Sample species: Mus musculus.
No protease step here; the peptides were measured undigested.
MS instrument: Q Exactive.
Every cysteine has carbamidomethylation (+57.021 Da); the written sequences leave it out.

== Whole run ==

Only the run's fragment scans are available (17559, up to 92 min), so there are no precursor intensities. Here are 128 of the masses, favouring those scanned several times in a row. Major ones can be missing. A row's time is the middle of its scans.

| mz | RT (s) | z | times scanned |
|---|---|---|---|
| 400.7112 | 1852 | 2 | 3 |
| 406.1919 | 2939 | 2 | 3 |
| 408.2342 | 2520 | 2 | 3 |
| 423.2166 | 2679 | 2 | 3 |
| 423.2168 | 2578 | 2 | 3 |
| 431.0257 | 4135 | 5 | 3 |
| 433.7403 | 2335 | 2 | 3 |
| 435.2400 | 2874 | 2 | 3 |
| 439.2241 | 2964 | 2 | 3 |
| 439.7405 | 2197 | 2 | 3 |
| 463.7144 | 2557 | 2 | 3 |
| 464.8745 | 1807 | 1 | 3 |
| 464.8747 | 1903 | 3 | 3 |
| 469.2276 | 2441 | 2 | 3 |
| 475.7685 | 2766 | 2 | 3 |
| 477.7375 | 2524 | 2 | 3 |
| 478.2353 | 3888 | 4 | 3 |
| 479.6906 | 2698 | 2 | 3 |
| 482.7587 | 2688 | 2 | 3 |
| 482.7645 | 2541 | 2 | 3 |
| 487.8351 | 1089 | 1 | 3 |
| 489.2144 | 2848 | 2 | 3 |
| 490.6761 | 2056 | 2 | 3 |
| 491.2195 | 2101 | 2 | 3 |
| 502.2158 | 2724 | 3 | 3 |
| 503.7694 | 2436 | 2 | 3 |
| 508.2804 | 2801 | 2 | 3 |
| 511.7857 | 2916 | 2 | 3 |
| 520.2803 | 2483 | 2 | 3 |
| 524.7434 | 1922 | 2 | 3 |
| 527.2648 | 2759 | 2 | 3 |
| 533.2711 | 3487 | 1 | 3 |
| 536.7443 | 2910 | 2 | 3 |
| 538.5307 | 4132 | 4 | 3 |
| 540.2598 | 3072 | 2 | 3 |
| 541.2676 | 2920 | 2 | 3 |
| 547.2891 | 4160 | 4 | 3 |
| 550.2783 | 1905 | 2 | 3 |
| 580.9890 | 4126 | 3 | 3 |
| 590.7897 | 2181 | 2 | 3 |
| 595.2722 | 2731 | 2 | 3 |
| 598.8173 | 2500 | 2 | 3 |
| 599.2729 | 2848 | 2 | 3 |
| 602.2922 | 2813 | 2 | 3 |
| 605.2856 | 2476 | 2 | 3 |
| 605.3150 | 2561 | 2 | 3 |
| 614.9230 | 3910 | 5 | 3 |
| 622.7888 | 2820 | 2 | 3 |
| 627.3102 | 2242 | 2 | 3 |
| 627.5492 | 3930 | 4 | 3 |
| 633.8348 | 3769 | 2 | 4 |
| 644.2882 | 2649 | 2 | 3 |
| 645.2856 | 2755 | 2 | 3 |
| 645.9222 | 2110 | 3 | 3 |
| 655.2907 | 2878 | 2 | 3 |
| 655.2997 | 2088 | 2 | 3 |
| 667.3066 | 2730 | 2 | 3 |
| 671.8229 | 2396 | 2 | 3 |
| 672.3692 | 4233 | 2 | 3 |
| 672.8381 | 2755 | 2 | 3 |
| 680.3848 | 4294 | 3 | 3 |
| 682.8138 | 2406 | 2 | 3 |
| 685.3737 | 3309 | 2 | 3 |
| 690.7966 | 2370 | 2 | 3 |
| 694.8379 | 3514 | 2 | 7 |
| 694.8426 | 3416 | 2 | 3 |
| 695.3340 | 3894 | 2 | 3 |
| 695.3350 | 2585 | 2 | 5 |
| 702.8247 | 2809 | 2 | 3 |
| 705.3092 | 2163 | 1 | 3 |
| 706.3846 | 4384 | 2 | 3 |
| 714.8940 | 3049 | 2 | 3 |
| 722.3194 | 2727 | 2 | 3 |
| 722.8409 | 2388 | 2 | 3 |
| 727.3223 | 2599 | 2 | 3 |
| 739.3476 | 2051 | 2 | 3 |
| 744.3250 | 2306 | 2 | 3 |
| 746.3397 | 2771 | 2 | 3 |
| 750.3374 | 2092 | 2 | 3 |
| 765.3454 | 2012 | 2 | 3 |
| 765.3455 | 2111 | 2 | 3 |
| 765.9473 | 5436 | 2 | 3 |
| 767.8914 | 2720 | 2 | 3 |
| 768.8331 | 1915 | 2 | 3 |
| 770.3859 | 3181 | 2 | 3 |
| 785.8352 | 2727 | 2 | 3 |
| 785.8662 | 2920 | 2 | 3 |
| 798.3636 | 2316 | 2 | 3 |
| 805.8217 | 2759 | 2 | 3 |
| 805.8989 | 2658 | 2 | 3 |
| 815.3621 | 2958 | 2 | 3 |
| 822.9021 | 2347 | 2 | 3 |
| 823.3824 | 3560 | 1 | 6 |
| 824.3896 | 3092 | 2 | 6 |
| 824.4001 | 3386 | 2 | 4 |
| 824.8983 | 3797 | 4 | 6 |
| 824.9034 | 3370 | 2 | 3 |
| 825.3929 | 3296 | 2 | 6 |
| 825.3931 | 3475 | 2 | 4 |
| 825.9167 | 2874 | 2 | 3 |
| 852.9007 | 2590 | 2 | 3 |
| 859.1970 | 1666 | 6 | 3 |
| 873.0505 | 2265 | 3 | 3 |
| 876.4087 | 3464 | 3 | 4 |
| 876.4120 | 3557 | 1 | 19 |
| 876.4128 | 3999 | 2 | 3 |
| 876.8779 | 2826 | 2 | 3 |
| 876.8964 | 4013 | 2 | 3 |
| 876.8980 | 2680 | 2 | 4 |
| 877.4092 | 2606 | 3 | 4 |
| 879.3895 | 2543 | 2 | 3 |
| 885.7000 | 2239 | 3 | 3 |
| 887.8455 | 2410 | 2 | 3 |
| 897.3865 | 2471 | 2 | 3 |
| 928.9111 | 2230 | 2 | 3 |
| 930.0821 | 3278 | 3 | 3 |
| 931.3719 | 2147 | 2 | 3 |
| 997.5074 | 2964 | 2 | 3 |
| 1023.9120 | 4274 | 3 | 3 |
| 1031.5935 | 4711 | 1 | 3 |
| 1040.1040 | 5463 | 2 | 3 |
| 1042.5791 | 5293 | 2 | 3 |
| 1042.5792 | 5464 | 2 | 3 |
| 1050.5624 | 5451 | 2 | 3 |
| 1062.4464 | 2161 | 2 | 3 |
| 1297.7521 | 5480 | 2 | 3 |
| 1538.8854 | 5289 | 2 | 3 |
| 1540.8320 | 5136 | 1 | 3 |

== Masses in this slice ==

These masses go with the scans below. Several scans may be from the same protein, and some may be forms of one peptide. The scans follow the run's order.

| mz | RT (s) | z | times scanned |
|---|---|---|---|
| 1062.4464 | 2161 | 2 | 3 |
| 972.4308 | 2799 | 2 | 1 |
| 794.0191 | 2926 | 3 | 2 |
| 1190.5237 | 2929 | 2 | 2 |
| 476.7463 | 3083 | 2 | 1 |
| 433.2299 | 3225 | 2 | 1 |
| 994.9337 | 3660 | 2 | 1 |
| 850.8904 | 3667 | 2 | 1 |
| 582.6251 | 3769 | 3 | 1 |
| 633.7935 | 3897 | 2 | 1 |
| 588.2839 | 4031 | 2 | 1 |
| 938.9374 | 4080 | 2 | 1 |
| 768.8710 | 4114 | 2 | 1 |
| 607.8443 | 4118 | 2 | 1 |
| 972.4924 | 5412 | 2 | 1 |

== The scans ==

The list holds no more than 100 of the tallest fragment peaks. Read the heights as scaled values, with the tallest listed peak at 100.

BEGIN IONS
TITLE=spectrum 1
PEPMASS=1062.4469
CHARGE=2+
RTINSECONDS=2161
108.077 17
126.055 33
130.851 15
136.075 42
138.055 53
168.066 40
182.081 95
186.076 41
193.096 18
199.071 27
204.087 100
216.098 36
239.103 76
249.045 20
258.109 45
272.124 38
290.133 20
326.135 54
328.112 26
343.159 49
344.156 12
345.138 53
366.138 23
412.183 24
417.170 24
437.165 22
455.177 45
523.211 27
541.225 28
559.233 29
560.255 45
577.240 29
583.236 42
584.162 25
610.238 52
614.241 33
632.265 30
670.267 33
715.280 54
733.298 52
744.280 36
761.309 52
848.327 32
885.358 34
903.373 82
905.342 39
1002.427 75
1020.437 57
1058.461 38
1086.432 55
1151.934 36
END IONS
Candidate sequences:
1. TSTASESSSTVSSNQSQESGY: 90%
From: Ubiquitin-associated protein 2-like (Ubap2l, Q80X50)
Interpreted peaks: 136.075 -> immonium Y, 182.081 -> y1, 239.103 -> y2, 272.124 -> b3-H2O, 290.133 -> b3, 326.135 -> y3, 343.159 -> b4-H2O, 344.156 -> int. QSQ, 345.138 -> int. SQE, 417.170 -> int. SSNQ, 437.165 -> y4-H2O, 455.177 -> y4, 559.233 -> b6-H2O, 577.240 -> b6, 583.236 -> y5, 670.267 -> y6, 733.298 -> b8-H2O, 1020.437 -> b11-H2O, 1086.432 -> y10

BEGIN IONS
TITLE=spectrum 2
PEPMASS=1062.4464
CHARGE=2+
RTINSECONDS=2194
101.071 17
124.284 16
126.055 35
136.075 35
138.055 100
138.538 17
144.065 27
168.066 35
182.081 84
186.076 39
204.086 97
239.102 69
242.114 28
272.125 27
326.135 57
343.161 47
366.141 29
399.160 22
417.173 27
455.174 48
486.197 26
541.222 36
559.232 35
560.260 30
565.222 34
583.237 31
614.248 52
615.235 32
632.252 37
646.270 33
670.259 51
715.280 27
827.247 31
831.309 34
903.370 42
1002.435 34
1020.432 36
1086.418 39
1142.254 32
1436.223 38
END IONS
The same precursor as scan 1. The peaks in common include that scan's y1, y2, y3, y4, y5, y6 and y10.
Candidate sequences:
1. TSTASESSSTVSSNQSQESGY: 90%
From: Ubiquitin-associated protein 2-like (Ubap2l, Q80X50)
Interpreted peaks: 101.071 -> immonium Q, 136.075 -> immonium Y, 182.081 -> y1, 239.102 -> y2, 272.125 -> b3-H2O, 326.135 -> y3, 343.161 -> b4-H2O, 417.173 -> int. SSNQ, 455.174 -> y4, 559.232 -> b6-H2O, 565.222 -> y5-H2O, 583.237 -> y5, 646.270 -> b7-H2O, 670.259 -> y6, 1020.432 -> b11-H2O, 1086.418 -> y10

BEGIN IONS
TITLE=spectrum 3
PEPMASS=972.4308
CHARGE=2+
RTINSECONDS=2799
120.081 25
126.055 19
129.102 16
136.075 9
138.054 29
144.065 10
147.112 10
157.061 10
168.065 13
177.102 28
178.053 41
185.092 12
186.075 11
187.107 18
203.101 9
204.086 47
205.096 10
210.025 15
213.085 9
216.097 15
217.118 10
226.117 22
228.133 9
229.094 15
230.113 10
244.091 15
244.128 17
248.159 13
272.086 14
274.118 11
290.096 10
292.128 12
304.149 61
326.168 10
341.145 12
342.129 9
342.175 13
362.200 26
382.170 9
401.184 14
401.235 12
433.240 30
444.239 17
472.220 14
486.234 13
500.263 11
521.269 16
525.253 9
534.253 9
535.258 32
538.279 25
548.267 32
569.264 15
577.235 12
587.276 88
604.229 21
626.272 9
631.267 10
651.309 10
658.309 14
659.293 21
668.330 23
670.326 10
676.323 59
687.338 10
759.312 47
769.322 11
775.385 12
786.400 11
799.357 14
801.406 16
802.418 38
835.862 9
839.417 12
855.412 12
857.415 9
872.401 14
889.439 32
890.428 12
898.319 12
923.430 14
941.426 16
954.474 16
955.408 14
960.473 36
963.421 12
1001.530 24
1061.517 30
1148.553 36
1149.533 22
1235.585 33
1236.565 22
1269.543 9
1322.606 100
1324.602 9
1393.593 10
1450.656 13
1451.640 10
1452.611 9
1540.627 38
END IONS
Candidate sequences:
1. GFSSDGASSSTANVQDANTK: 99%
From: 17S U2 SnRNP complex component HTATSF1 (Htatsf1, Q8BGC0)
Interpreted peaks: 120.081 -> immonium F, 129.102 -> y1-H2O, 147.112 -> y1, 177.102 -> a2, 205.096 -> b2, 216.097 -> int. GAS, 244.091 -> int. DGA, 248.159 -> y2, 272.086 -> int. SSD-H2O, 274.118 -> b3-H2O, 290.096 -> int. SSD, 292.128 -> b3, 342.175 -> int. NVQ, 362.200 -> y3, 433.240 -> y4, 548.267 -> y5, 604.229 -> b7-H2O, 658.309 -> y6-H2O, 659.293 -> y6-NH3, 676.323 -> y6, 775.385 -> y7, 872.401 -> y8-NH3, 889.439 -> y8, 960.473 -> y9, 963.421 -> precursor-H2O^2, 1061.517 -> y10, 1148.553 -> y11, 1235.585 -> y12, 1322.606 -> y13, 1450.656 -> y15

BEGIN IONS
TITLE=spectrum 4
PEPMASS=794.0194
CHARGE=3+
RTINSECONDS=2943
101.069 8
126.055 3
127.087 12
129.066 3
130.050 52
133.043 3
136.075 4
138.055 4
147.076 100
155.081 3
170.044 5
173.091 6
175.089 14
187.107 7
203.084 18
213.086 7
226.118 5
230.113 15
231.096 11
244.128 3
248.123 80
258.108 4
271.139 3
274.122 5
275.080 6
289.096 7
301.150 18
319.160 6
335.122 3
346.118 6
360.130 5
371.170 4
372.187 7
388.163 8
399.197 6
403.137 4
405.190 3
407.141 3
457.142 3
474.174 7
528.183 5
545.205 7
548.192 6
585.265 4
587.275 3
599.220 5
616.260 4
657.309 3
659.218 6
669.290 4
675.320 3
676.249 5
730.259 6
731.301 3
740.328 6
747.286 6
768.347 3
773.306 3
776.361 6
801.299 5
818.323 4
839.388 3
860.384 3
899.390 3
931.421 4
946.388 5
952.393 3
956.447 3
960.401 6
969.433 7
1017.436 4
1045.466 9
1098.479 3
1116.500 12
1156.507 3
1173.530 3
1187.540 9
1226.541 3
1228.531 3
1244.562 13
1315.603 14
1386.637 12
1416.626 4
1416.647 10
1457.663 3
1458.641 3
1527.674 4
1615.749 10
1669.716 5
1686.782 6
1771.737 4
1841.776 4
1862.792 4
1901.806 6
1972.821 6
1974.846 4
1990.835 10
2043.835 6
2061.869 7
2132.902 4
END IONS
Candidate sequences:
1. AMANCQAAQGQYVHTGSSGAAATQ: 99%
From: Fructose-bisphosphate aldolase B (Aldob, Q91Y97)
Interpreted peaks: 101.069 -> immonium Q, 129.066 -> y1-H2O, 130.050 -> y1-NH3, 133.043 -> immonium C(cam), 136.075 -> immonium Y, 147.076 -> y1, 155.081 -> int. AT-H2O, 173.091 -> int. AT, 175.089 -> a2, 203.084 -> b2, 226.118 -> int. AAT-H2O, 230.113 -> y2-H2O, 231.096 -> y2-NH3, 244.128 -> int. AAT, 248.123 -> y2, 271.139 -> int. QAA, 274.122 -> b3, 275.080 -> int. NC, 289.096 -> int. CQ, 301.150 -> y3-H2O, 319.160 -> y3, 346.118 -> int. ANC, 360.130 -> int. CQA, 372.187 -> y4-H2O, 388.163 -> b4, 399.197 -> int. QAAQ, 403.137 -> int. NCQ, 474.174 -> int. ANCQ, 548.192 -> b5, 587.275 -> y7-H2O, 659.218 -> b6-NH3, 676.249 -> b6, 730.259 -> b7-NH3, 747.286 -> b7, 801.299 -> b8-NH3, 818.323 -> b8, 946.388 -> b9, 960.401 -> b19^2, 969.433 -> y11-H2O, 1416.647 -> y15-H2O, 1615.749 -> y17-H2O, 1686.782 -> y18-H2O, 1862.792 -> b18, 1901.806 -> b19-H2O, 1972.821 -> b20-H2O, 1974.846 -> y20-H2O, 1990.835 -> b20, 2043.835 -> b21-H2O, 2061.869 -> b21, 2132.902 -> b22

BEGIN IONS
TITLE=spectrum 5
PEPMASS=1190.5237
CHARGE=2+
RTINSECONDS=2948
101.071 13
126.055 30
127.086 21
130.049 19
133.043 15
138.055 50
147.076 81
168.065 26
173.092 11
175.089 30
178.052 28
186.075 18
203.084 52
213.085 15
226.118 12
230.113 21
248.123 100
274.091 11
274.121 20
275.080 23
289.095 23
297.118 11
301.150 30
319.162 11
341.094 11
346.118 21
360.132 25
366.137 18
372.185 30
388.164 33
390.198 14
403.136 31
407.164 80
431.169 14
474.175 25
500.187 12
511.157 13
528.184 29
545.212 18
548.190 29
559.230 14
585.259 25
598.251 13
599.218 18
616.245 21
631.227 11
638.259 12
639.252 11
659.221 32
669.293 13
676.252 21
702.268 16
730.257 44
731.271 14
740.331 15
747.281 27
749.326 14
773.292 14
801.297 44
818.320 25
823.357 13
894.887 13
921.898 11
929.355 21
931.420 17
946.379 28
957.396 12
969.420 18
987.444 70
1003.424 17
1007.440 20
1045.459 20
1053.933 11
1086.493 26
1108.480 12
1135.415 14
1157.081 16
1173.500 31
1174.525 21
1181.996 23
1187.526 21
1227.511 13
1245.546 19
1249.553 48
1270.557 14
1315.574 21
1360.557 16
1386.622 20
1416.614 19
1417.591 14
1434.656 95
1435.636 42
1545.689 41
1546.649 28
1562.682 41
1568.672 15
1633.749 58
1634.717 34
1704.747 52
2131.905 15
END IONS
Same neutral mass as scan 4, in a different charge state and at about the same time. Shared peaks include scan 4's b5, b6, b7, b8, b9, y1, y2 and y3.
Candidate sequences:
1. AMANCQAAQGQYVHTGSSGAAATQ: 99%
From: Fructose-bisphosphate aldolase B (Aldob, Q91Y97)
Interpreted peaks: 101.071 -> immonium Q, 130.049 -> y1-NH3, 133.043 -> immonium C(cam), 147.076 -> y1, 173.092 -> int. AT, 175.089 -> a2, 203.084 -> b2, 230.113 -> y2-H2O, 248.123 -> y2, 274.121 -> b3, 275.080 -> int. NC, 289.095 -> int. CQ, 301.150 -> y3-H2O, 319.162 -> y3, 346.118 -> int. ANC, 360.132 -> int. CQA, 372.185 -> y4-H2O, 388.164 -> b4, 390.198 -> y4, 403.136 -> int. NCQ, 431.169 -> int. CQAA, 474.175 -> int. ANCQ, 548.190 -> b5, 659.221 -> b6-NH3, 676.252 -> b6, 730.257 -> b7-NH3, 747.281 -> b7, 801.297 -> b8-NH3, 818.320 -> b8, 929.355 -> b9-NH3, 946.379 -> b9, 987.444 -> y11, 1045.459 -> y21-NH3^2, 1108.480 -> b23-H2O^2, 1181.996 -> precursor-NH3^2, 1434.656 -> y15, 1545.689 -> y16-NH3, 1633.749 -> y17

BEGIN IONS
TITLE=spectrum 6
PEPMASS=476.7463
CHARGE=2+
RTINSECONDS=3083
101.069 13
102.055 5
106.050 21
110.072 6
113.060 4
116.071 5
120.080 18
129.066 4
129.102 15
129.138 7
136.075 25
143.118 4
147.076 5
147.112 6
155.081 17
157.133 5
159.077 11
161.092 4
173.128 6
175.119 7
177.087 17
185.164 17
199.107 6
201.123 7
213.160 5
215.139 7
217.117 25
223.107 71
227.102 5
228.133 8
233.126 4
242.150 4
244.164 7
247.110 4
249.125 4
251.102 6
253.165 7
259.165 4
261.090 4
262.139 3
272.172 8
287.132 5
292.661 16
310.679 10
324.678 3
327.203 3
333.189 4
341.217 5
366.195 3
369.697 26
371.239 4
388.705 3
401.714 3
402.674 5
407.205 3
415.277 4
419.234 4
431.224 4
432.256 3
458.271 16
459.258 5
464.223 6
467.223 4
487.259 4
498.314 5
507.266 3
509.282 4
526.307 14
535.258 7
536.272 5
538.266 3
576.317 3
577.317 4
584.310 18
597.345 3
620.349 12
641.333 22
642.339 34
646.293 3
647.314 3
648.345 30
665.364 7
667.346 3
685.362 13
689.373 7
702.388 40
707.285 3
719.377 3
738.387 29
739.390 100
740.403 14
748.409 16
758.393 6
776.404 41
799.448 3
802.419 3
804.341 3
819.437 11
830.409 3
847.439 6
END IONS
Candidate sequences:
1. SYGRALQAS: 90%
From: Fructose-bisphosphate aldolase B (Aldob, Q91Y97) (or a close relative)
Interpreted peaks: 101.069 -> immonium Q, 106.050 -> y1, 136.075 -> immonium Y, 159.077 -> y2-H2O, 177.087 -> y2, 223.107 -> a2, 251.102 -> b2, 287.132 -> y3-H2O, 324.678 -> b6^2, 388.705 -> b7^2, 464.223 -> b4, 507.266 -> a5, 535.258 -> b5, 620.349 -> a6, 648.345 -> b6, 685.362 -> y7-NH3, 702.388 -> y7, 748.409 -> a7, 758.393 -> b7-H2O, 776.404 -> b7, 830.409 -> b8-NH3, 847.439 -> b8

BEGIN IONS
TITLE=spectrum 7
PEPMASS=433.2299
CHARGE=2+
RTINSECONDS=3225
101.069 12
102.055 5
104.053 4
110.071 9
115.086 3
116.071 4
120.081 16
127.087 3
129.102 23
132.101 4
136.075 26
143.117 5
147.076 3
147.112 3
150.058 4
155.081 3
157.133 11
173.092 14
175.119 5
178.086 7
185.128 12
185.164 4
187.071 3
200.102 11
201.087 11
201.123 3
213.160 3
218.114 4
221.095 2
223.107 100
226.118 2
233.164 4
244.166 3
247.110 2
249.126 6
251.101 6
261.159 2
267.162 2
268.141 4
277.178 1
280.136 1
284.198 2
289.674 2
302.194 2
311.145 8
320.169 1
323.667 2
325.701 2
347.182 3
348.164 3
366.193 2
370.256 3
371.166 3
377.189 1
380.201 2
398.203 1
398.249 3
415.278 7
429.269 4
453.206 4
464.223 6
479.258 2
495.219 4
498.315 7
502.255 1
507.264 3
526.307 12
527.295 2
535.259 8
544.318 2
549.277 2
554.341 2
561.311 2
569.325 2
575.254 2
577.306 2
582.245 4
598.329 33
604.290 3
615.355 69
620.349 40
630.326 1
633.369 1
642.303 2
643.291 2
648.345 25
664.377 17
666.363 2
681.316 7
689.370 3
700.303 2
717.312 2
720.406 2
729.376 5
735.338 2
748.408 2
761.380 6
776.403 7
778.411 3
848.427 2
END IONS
Compared with scan 6, this peptide measures about 87.03 Da lighter. Recurring here: that scan's b2, b4, b5, b6 and b7. Moved by the same mass: scan 6's y7 to 615.355 (y6 here).
Candidate sequences:
1. SYGRALQA: 90%
From: Fructose-bisphosphate aldolase B (Aldob, Q91Y97) (or a close relative)
Interpreted peaks: 101.069 -> immonium Q, 136.075 -> immonium Y, 157.133 -> int. AL-CO, 185.128 -> int. AL, 200.102 -> y2-H2O, 201.087 -> y2-NH3, 218.114 -> y2, 223.107 -> a2, 251.101 -> b2, 377.189 -> int. YGR, 398.249 -> int. GRAL, 464.223 -> b4, 507.264 -> a5, 535.259 -> b5, 598.329 -> y6-NH3, 615.355 -> y6, 620.349 -> a6, 630.326 -> b6-H2O, 648.345 -> b6, 748.408 -> a7, 776.403 -> b7, 778.411 -> y7

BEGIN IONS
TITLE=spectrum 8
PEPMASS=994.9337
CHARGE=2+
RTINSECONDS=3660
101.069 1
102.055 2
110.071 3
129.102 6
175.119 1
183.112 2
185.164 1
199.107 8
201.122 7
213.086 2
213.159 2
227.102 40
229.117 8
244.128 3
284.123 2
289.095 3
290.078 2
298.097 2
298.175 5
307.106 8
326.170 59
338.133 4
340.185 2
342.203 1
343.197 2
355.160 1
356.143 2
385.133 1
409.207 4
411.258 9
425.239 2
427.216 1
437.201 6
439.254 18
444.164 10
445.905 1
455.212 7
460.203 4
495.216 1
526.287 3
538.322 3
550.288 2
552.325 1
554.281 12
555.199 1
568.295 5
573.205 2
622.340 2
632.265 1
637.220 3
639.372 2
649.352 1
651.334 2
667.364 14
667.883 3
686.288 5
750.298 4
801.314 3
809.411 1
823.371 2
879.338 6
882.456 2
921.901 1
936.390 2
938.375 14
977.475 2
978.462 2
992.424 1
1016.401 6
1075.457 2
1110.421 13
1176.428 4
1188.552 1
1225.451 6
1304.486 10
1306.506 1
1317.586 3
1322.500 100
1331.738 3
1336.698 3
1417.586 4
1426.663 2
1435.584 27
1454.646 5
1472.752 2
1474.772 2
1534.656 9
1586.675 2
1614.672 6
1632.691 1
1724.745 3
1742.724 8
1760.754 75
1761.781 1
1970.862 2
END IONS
Candidate sequences:
1. VEPEVLPDGDHDLEHCQ: 99%
From: Fructose-bisphosphate aldolase B (Aldob, Q91Y97)
Interpreted peaks: 101.069 -> immonium Q, 102.055 -> immonium E, 110.071 -> immonium H, 185.164 -> int. VL-CO, 199.107 -> int. EP-CO, 201.122 -> a2, 213.086 -> int. PD, 213.159 -> int. VL, 227.102 -> int. EP, 229.117 -> b2, 289.095 -> y2-H2O, 290.078 -> y2-NH3, 298.097 -> int. HC, 298.175 -> a3, 307.106 -> y2, 326.170 -> b3, 338.133 -> int. EPE-H2O, 342.203 -> int. EVL, 356.143 -> int. EPE, 385.133 -> int. PDGD, 425.239 -> int. VLPD, 427.216 -> a4, 437.201 -> b4-H2O, 439.254 -> int. PEVL, 444.164 -> y3, 455.212 -> b4, 495.216 -> int. HDLE, 526.287 -> a5, 554.281 -> b5, 555.199 -> y4-H2O, 573.205 -> y4, 637.220 -> int. PDGDHD, 639.372 -> a6, 649.352 -> b6-H2O, 651.334 -> int. PEVLPD, 667.364 -> b6, 686.288 -> y5, 801.314 -> y6, 921.901 -> b16^2, 936.390 -> y16-H2O^2, 938.375 -> y7, 1110.421 -> y9, 1188.552 -> b11, 1225.451 -> y10, 1304.486 -> y11-H2O, 1322.500 -> y11, 1417.586 -> y12-H2O, 1435.584 -> y12, 1534.656 -> y13, 1742.724 -> y15-H2O, 1760.754 -> y15

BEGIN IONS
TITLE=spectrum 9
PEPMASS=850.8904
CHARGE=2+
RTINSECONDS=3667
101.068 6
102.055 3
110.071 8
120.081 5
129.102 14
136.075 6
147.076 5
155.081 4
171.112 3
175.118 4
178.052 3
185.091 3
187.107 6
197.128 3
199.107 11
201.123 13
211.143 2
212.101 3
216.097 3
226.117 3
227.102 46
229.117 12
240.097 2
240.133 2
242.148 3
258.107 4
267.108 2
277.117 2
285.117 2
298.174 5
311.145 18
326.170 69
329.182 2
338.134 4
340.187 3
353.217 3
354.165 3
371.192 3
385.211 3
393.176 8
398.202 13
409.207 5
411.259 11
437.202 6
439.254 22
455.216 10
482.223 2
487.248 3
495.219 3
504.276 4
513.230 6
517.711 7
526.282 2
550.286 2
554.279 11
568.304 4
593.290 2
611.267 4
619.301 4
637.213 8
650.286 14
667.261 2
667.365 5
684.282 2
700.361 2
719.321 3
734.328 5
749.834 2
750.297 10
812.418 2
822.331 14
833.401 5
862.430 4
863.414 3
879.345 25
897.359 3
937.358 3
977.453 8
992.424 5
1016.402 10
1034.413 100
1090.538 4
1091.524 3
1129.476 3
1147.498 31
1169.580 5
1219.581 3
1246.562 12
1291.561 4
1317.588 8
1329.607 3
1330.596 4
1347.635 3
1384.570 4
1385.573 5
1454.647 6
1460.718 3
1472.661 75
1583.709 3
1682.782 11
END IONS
Against scan 8, this peptide measures about 288.09 Da lighter. The peaks in common include that scan's b2, b3, b4, b5 and b6. Shifted by that mass: scan 8's y4 to 285.117 (y2 here), y5 to 398.202 (y3 here), y6 to 513.230 (y4 here), y7 to 650.286 (y5 here), y9 to 822.331 (y7 here).
Candidate sequences:
1. VEPEVLPDGDHDLEH: 99%
From: Fructose-bisphosphate aldolase B (Aldob, Q91Y97)
Interpreted peaks: 102.055 -> immonium E, 110.071 -> immonium H, 199.107 -> int. EP-CO, 201.123 -> a2, 211.143 -> int. LP, 227.102 -> int. EP, 229.117 -> b2, 267.108 -> y2-H2O, 285.117 -> y2, 298.174 -> a3, 326.170 -> b3, 398.202 -> y3, 437.202 -> b4-H2O, 439.254 -> int. PEVL, 455.216 -> b4, 495.219 -> y4-H2O, 513.230 -> y4, 517.711 -> y9^2, 526.282 -> a5, 554.279 -> b5, 650.286 -> y5, 667.365 -> b6, 822.331 -> y7, 937.358 -> y8, 1016.402 -> y9-H2O, 1034.413 -> y9, 1129.476 -> y10-H2O, 1147.498 -> y10, 1246.562 -> y11, 1454.647 -> y13-H2O, 1472.661 -> y13, 1583.709 -> y14-H2O

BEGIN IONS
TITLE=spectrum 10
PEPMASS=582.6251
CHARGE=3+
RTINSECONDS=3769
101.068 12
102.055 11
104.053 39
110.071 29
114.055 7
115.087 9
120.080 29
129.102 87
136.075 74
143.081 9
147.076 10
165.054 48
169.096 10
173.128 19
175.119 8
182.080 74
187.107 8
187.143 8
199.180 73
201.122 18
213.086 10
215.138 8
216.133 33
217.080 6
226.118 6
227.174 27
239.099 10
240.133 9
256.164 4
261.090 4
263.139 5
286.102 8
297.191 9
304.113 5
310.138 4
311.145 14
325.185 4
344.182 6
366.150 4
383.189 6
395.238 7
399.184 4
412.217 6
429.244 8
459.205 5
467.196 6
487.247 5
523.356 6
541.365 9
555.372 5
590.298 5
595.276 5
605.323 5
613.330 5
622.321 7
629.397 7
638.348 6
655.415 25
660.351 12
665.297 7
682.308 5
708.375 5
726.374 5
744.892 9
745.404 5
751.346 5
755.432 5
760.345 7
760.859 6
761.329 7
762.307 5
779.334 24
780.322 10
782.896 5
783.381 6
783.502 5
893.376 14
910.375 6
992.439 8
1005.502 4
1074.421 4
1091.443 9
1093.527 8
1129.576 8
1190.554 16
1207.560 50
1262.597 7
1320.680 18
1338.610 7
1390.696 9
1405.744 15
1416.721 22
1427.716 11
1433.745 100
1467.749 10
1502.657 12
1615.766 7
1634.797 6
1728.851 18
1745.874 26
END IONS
Candidate sequences:
1. LLSKVNPSQTHNNMY: 90%
From: Protein transport protein Sec23A (Sec23a, Q01405)
Interpreted peaks: 104.053 -> immonium M, 110.071 -> immonium H, 136.075 -> immonium Y, 182.080 -> y1, 199.180 -> a2, 227.174 -> b2, 366.150 -> int. HNN, 429.244 -> int. SKVN, 467.196 -> int. THNN, 523.356 -> b5-H2O, 541.365 -> b5, 655.415 -> b6, 660.351 -> b12^2, 665.297 -> int. PSQTHN, 708.375 -> b13-H2O^2, 751.346 -> y13-H2O^2, 760.345 -> y13^2, 782.896 -> b14^2, 1074.421 -> y9-NH3, 1091.443 -> y9, 1405.744 -> a13, 1416.721 -> b13-NH3, 1433.745 -> b13, 1502.657 -> y13-NH3, 1615.766 -> y14-NH3

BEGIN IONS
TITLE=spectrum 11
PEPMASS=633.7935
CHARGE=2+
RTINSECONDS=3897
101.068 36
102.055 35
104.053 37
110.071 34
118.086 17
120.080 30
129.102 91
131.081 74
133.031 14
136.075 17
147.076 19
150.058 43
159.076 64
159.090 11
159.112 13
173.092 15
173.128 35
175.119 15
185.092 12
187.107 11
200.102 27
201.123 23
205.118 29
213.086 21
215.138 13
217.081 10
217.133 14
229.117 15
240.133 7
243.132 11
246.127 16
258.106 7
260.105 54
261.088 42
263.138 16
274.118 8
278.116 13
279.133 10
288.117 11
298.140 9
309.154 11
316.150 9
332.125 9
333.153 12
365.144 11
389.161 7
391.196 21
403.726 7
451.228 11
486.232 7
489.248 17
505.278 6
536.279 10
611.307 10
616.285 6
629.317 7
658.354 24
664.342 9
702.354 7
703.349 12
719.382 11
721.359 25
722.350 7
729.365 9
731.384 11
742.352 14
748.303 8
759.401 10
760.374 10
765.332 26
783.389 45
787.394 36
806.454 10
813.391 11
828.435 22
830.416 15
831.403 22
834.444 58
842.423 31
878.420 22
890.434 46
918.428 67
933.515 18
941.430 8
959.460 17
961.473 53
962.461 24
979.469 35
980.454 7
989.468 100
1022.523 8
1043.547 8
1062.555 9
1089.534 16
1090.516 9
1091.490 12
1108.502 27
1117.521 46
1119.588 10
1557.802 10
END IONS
Candidate sequences:
1. SAETLREMAQM: 99%
From: LIM domain-binding protein 3 (Ldb3, Q9JKS4)
Interpreted peaks: 102.055 -> immonium E, 104.053 -> immonium M, 131.081 -> a2, 150.058 -> y1, 159.076 -> b2, 260.105 -> y2-H2O, 261.088 -> y2-NH3, 278.116 -> y2, 288.117 -> b3, 332.125 -> y3-NH3, 389.161 -> b4, 486.232 -> b9-H2O^2, 658.354 -> b6, 748.303 -> y6-NH3, 759.401 -> a7, 765.332 -> y6, 787.394 -> b7, 878.420 -> y7, 890.434 -> a8, 918.428 -> b8, 961.473 -> y8-H2O, 962.461 -> y8-NH3, 979.469 -> y8, 989.468 -> b9, 1089.534 -> a10, 1090.516 -> y9-H2O, 1091.490 -> y9-NH3, 1108.502 -> y9, 1117.521 -> b10

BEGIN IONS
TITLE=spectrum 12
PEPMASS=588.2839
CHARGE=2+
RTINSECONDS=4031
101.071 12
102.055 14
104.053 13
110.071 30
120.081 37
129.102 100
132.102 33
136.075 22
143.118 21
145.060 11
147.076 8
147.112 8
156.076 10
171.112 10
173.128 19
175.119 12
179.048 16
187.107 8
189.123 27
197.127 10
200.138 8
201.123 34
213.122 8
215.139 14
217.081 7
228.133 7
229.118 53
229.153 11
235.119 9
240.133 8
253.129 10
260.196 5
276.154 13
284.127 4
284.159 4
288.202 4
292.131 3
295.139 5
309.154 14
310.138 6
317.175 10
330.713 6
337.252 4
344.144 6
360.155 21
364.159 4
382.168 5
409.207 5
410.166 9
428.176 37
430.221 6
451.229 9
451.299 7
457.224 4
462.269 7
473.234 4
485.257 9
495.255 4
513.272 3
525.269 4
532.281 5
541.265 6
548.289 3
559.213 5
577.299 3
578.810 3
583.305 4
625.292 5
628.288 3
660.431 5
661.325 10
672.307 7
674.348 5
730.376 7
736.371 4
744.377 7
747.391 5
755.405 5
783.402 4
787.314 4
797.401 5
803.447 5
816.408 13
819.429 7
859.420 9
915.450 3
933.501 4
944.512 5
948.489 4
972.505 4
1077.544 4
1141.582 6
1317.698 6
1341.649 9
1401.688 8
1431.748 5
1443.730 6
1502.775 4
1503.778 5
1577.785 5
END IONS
Candidate sequences:
1. VEMPGSADISGL: 99%
From: Ubiquitin-associated protein 2-like (Ubap2l, Q80X50)
Interpreted peaks: 102.055 -> immonium E, 104.053 -> immonium M, 132.102 -> y1, 171.112 -> y2-H2O, 189.123 -> y2, 201.123 -> a2, 229.118 -> b2, 276.154 -> y3, 360.155 -> b3, 428.176 -> int. PGSAD, 816.408 -> y9

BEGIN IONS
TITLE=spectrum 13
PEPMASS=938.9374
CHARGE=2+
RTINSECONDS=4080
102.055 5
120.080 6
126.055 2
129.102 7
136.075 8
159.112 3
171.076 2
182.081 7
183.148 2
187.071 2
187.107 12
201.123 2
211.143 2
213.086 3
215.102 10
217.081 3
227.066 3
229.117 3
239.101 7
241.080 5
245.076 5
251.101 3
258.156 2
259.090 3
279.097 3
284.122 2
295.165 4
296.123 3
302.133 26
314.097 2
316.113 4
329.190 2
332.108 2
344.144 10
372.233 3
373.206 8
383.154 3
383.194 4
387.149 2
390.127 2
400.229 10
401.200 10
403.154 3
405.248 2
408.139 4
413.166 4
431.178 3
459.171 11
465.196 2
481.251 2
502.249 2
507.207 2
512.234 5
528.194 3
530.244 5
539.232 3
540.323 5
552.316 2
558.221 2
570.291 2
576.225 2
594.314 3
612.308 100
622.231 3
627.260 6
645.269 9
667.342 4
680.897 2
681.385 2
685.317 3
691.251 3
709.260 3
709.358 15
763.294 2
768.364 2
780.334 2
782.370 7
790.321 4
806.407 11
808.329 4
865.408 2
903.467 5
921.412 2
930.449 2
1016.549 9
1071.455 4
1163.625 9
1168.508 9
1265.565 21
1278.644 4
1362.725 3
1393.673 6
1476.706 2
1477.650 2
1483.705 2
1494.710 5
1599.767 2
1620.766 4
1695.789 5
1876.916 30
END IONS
Candidate sequences:
1. TRAAPDPPPLFDDTSGGY: 99%
From: Protein YIF1A (Yif1a, Q91XB7)
Interpreted peaks: 120.080 -> immonium F, 136.075 -> immonium Y, 182.081 -> y1, 183.148 -> int. PL-CO, 211.143 -> int. PL, 213.086 -> int. PD, 217.081 -> int. DT, 239.101 -> y2, 258.156 -> b2, 284.122 -> int. APD, 296.123 -> y3, 314.097 -> int. DDT-H2O, 329.190 -> b3, 332.108 -> int. DDT, 372.233 -> a4, 383.154 -> y4, 400.229 -> b4, 405.248 -> int. PPPL, 552.316 -> int. PPPLF, 570.291 -> int. PPLFD, 612.308 -> b6, 667.342 -> int. PPPLFD, 685.317 -> int. PPLFDD, 709.358 -> b7, 782.370 -> b15-H2O^2, 806.407 -> b8, 903.467 -> b9, 1016.549 -> b10, 1071.455 -> y10, 1163.625 -> b11, 1168.508 -> y11, 1265.565 -> y12, 1278.644 -> b12, 1393.673 -> b13, 1476.706 -> b14-H2O, 1477.650 -> y14, 1494.710 -> b14, 1620.766 -> b16-H2O, 1695.789 -> b17

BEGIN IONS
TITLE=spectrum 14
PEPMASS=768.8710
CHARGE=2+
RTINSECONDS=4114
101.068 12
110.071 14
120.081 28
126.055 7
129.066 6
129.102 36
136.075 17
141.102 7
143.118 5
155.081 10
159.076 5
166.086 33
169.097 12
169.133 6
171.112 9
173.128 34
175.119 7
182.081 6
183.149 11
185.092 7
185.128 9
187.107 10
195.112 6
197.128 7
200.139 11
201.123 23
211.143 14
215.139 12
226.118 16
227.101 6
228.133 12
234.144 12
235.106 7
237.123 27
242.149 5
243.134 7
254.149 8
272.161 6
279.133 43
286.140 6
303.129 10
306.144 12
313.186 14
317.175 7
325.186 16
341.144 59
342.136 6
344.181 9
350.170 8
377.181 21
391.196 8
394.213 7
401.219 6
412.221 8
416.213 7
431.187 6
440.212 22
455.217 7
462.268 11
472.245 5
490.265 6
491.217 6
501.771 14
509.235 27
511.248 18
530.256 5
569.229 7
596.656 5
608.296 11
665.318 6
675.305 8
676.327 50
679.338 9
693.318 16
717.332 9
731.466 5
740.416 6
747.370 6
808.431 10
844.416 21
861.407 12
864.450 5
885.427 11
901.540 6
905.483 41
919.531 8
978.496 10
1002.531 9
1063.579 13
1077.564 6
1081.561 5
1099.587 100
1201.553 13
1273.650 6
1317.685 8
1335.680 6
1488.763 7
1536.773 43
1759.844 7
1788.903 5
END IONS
Candidate sequences:
1. SSQLGGYPAPGADVAF: 99%
From: Protein YIF1A (Yif1a, Q91XB7)
Interpreted peaks: 120.081 -> immonium F, 136.075 -> immonium Y, 166.086 -> y1, 237.123 -> y2, 303.129 -> b3, 416.213 -> b4, 530.256 -> b6, 675.305 -> b7-H2O, 676.327 -> y7, 693.318 -> b7, 747.370 -> y8, 844.416 -> y9, 861.407 -> b9, 1201.553 -> b13

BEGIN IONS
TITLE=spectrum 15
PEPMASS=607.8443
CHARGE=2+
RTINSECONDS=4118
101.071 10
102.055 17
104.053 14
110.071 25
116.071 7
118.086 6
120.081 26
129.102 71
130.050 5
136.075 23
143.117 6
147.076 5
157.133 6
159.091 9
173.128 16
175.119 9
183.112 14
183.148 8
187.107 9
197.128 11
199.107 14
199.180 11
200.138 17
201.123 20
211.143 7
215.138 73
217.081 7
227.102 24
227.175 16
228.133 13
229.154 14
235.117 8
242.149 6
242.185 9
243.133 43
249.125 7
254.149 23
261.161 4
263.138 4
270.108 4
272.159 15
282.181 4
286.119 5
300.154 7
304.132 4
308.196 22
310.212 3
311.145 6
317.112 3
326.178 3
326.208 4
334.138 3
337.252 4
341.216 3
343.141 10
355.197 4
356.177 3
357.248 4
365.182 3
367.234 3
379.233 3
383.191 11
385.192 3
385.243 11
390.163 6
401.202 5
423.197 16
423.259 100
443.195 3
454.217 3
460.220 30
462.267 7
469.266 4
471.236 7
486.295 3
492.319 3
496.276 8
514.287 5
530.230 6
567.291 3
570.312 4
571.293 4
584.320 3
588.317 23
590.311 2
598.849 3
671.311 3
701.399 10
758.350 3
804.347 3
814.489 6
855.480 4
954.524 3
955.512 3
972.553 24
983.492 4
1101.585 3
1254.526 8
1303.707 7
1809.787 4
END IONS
Candidate sequences:
1. LEGTLLKPNMV: 99%
From: Fructose-bisphosphate aldolase B (Aldob, Q91Y97) (or a close relative)
Interpreted peaks: 102.055 -> immonium E, 104.053 -> immonium M, 118.086 -> y1, 215.138 -> a2, 243.133 -> b2, 249.125 -> y2, 272.159 -> a3, 300.154 -> b3, 343.141 -> int. PNM, 383.191 -> b4-H2O, 385.243 -> int. GTLL, 401.202 -> b4, 443.195 -> y4-NH3, 460.220 -> y4, 471.236 -> int. KPNM, 496.276 -> b5-H2O, 514.287 -> b5, 571.293 -> y5-NH3, 588.317 -> y5, 701.399 -> y6, 814.489 -> y7, 955.512 -> y9-NH3, 972.553 -> y9, 1101.585 -> y10

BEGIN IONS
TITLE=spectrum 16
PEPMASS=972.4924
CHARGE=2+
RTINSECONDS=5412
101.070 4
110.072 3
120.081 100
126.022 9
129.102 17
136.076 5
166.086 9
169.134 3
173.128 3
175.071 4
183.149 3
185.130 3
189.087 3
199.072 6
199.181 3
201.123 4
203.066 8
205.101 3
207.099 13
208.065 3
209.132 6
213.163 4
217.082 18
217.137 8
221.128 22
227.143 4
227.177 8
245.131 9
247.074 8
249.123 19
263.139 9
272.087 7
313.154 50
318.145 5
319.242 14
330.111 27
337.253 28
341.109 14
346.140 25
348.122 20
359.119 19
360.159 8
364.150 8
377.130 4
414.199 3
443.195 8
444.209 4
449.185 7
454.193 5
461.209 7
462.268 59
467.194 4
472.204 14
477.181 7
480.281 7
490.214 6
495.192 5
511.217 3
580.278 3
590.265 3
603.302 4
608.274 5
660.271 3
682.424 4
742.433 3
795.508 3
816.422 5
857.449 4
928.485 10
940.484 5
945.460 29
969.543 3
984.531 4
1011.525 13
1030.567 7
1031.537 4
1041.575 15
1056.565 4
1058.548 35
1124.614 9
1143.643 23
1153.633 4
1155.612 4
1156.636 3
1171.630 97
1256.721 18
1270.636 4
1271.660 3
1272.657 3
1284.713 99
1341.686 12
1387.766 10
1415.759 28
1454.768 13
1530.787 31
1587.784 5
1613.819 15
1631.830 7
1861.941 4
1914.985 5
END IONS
Candidate sequences:
1. DSSSILADRILLMDTFF: 99%
From: Protein transport protein Sec23A (Sec23a, Q01405) (or a close relative)
Interpreted peaks: 120.081 -> immonium F, 166.086 -> y1, 173.128 -> int. SI-CO, 175.071 -> a2, 185.130 -> int. LA, 189.087 -> int. DT-CO, 199.072 -> int. DT-H2O, 199.181 -> int. IL-CO, 201.123 -> int. SI, 203.066 -> b2, 217.082 -> int. DT, 217.137 -> int. LM-CO, 221.128 -> int. TF-CO, 227.177 -> int. IL, 245.131 -> int. LM, 247.074 -> int. MD, 249.123 -> int. TF, 272.087 -> b3-H2O, 313.154 -> y2, 330.111 -> int. MDT-H2O, 346.140 -> int. DTF-H2O, 348.122 -> int. MDT, 359.119 -> b4-H2O, 360.159 -> int. LMD, 364.150 -> int. DTF, 377.130 -> b4, 414.199 -> y3, 461.209 -> int. LMDT, 472.204 -> b5-H2O, 490.214 -> b5, 495.192 -> int. MDTF, 511.217 -> y4-H2O, 603.302 -> b6, 660.271 -> y5, 816.422 -> b15^2, 945.460 -> b9, 1058.548 -> b10, 1143.643 -> a11, 1153.633 -> b11-H2O, 1155.612 -> y9, 1171.630 -> b11, 1256.721 -> a12, 1270.636 -> y10, 1284.713 -> b12, 1341.686 -> y11, 1387.766 -> a13, 1415.759 -> b13, 1454.768 -> y12, 1530.787 -> b14, 1613.819 -> b15-H2O, 1631.830 -> b15

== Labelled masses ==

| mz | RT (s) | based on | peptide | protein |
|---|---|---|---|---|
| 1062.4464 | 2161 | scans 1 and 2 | TSTASESSSTVSSNQSQESGY | Ubap2l |
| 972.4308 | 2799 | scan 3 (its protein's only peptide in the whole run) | GFSSDGASSSTANVQDANTK | Htatsf1 (rests on one peptide) |
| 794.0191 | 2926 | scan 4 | AMANCQAAQGQYVHTGSSGAAATQ | Aldob |
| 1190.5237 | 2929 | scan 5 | AMANCQAAQGQYVHTGSSGAAATQ | Aldob |
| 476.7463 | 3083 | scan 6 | SYGRALQAS | Aldob (or a close relative) |
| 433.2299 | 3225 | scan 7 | SYGRALQA | Aldob (or a close relative) |
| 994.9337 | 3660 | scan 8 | VEPEVLPDGDHDLEHCQ | Aldob |
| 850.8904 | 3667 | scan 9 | VEPEVLPDGDHDLEH | Aldob |
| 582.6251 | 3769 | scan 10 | LLSKVNPSQTHNNMY | Sec23a |
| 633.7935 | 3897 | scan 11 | SAETLREMAQM | Ldb3 |
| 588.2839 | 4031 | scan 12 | VEMPGSADISGL | Ubap2l |
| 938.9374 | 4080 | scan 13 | TRAAPDPPPLFDDTSGGY | Yif1a |
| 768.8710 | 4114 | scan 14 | SSQLGGYPAPGADVAF | Yif1a |
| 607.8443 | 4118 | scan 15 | LEGTLLKPNMV | Aldob (or a close relative) |
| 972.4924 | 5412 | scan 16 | DSSSILADRILLMDTFF | Sec23a (or a close relative) |

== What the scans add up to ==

- Scans 1, 2 and 12: 2 peptides of Ubiquitin-associated protein 2-like (Ubap2l, Q80X50). These scans cover residues 523-534 and 571-591 of its 1107 residues.
- Scans 4, 5, 6, 7, 8, 9 and 15: 6 peptides of Fructose-bisphosphate aldolase B (Aldob, Q91Y97). These scans cover residues 187-203, 224-234, 301-309 and 332-355 of its 364 residues. 3 of the peptides could also come from a close relative.
- Scans 10 and 16: 2 peptides of Protein transport protein Sec23A (Sec23a, Q01405). These scans cover residues 638-654 and 718-732 of its 765 residues. 1 of the peptides could also come from a close relative.
- Scans 13 and 14: 2 peptides of Protein YIF1A (Yif1a, Q91XB7). These scans cover residues 16-49 of its 293 residues.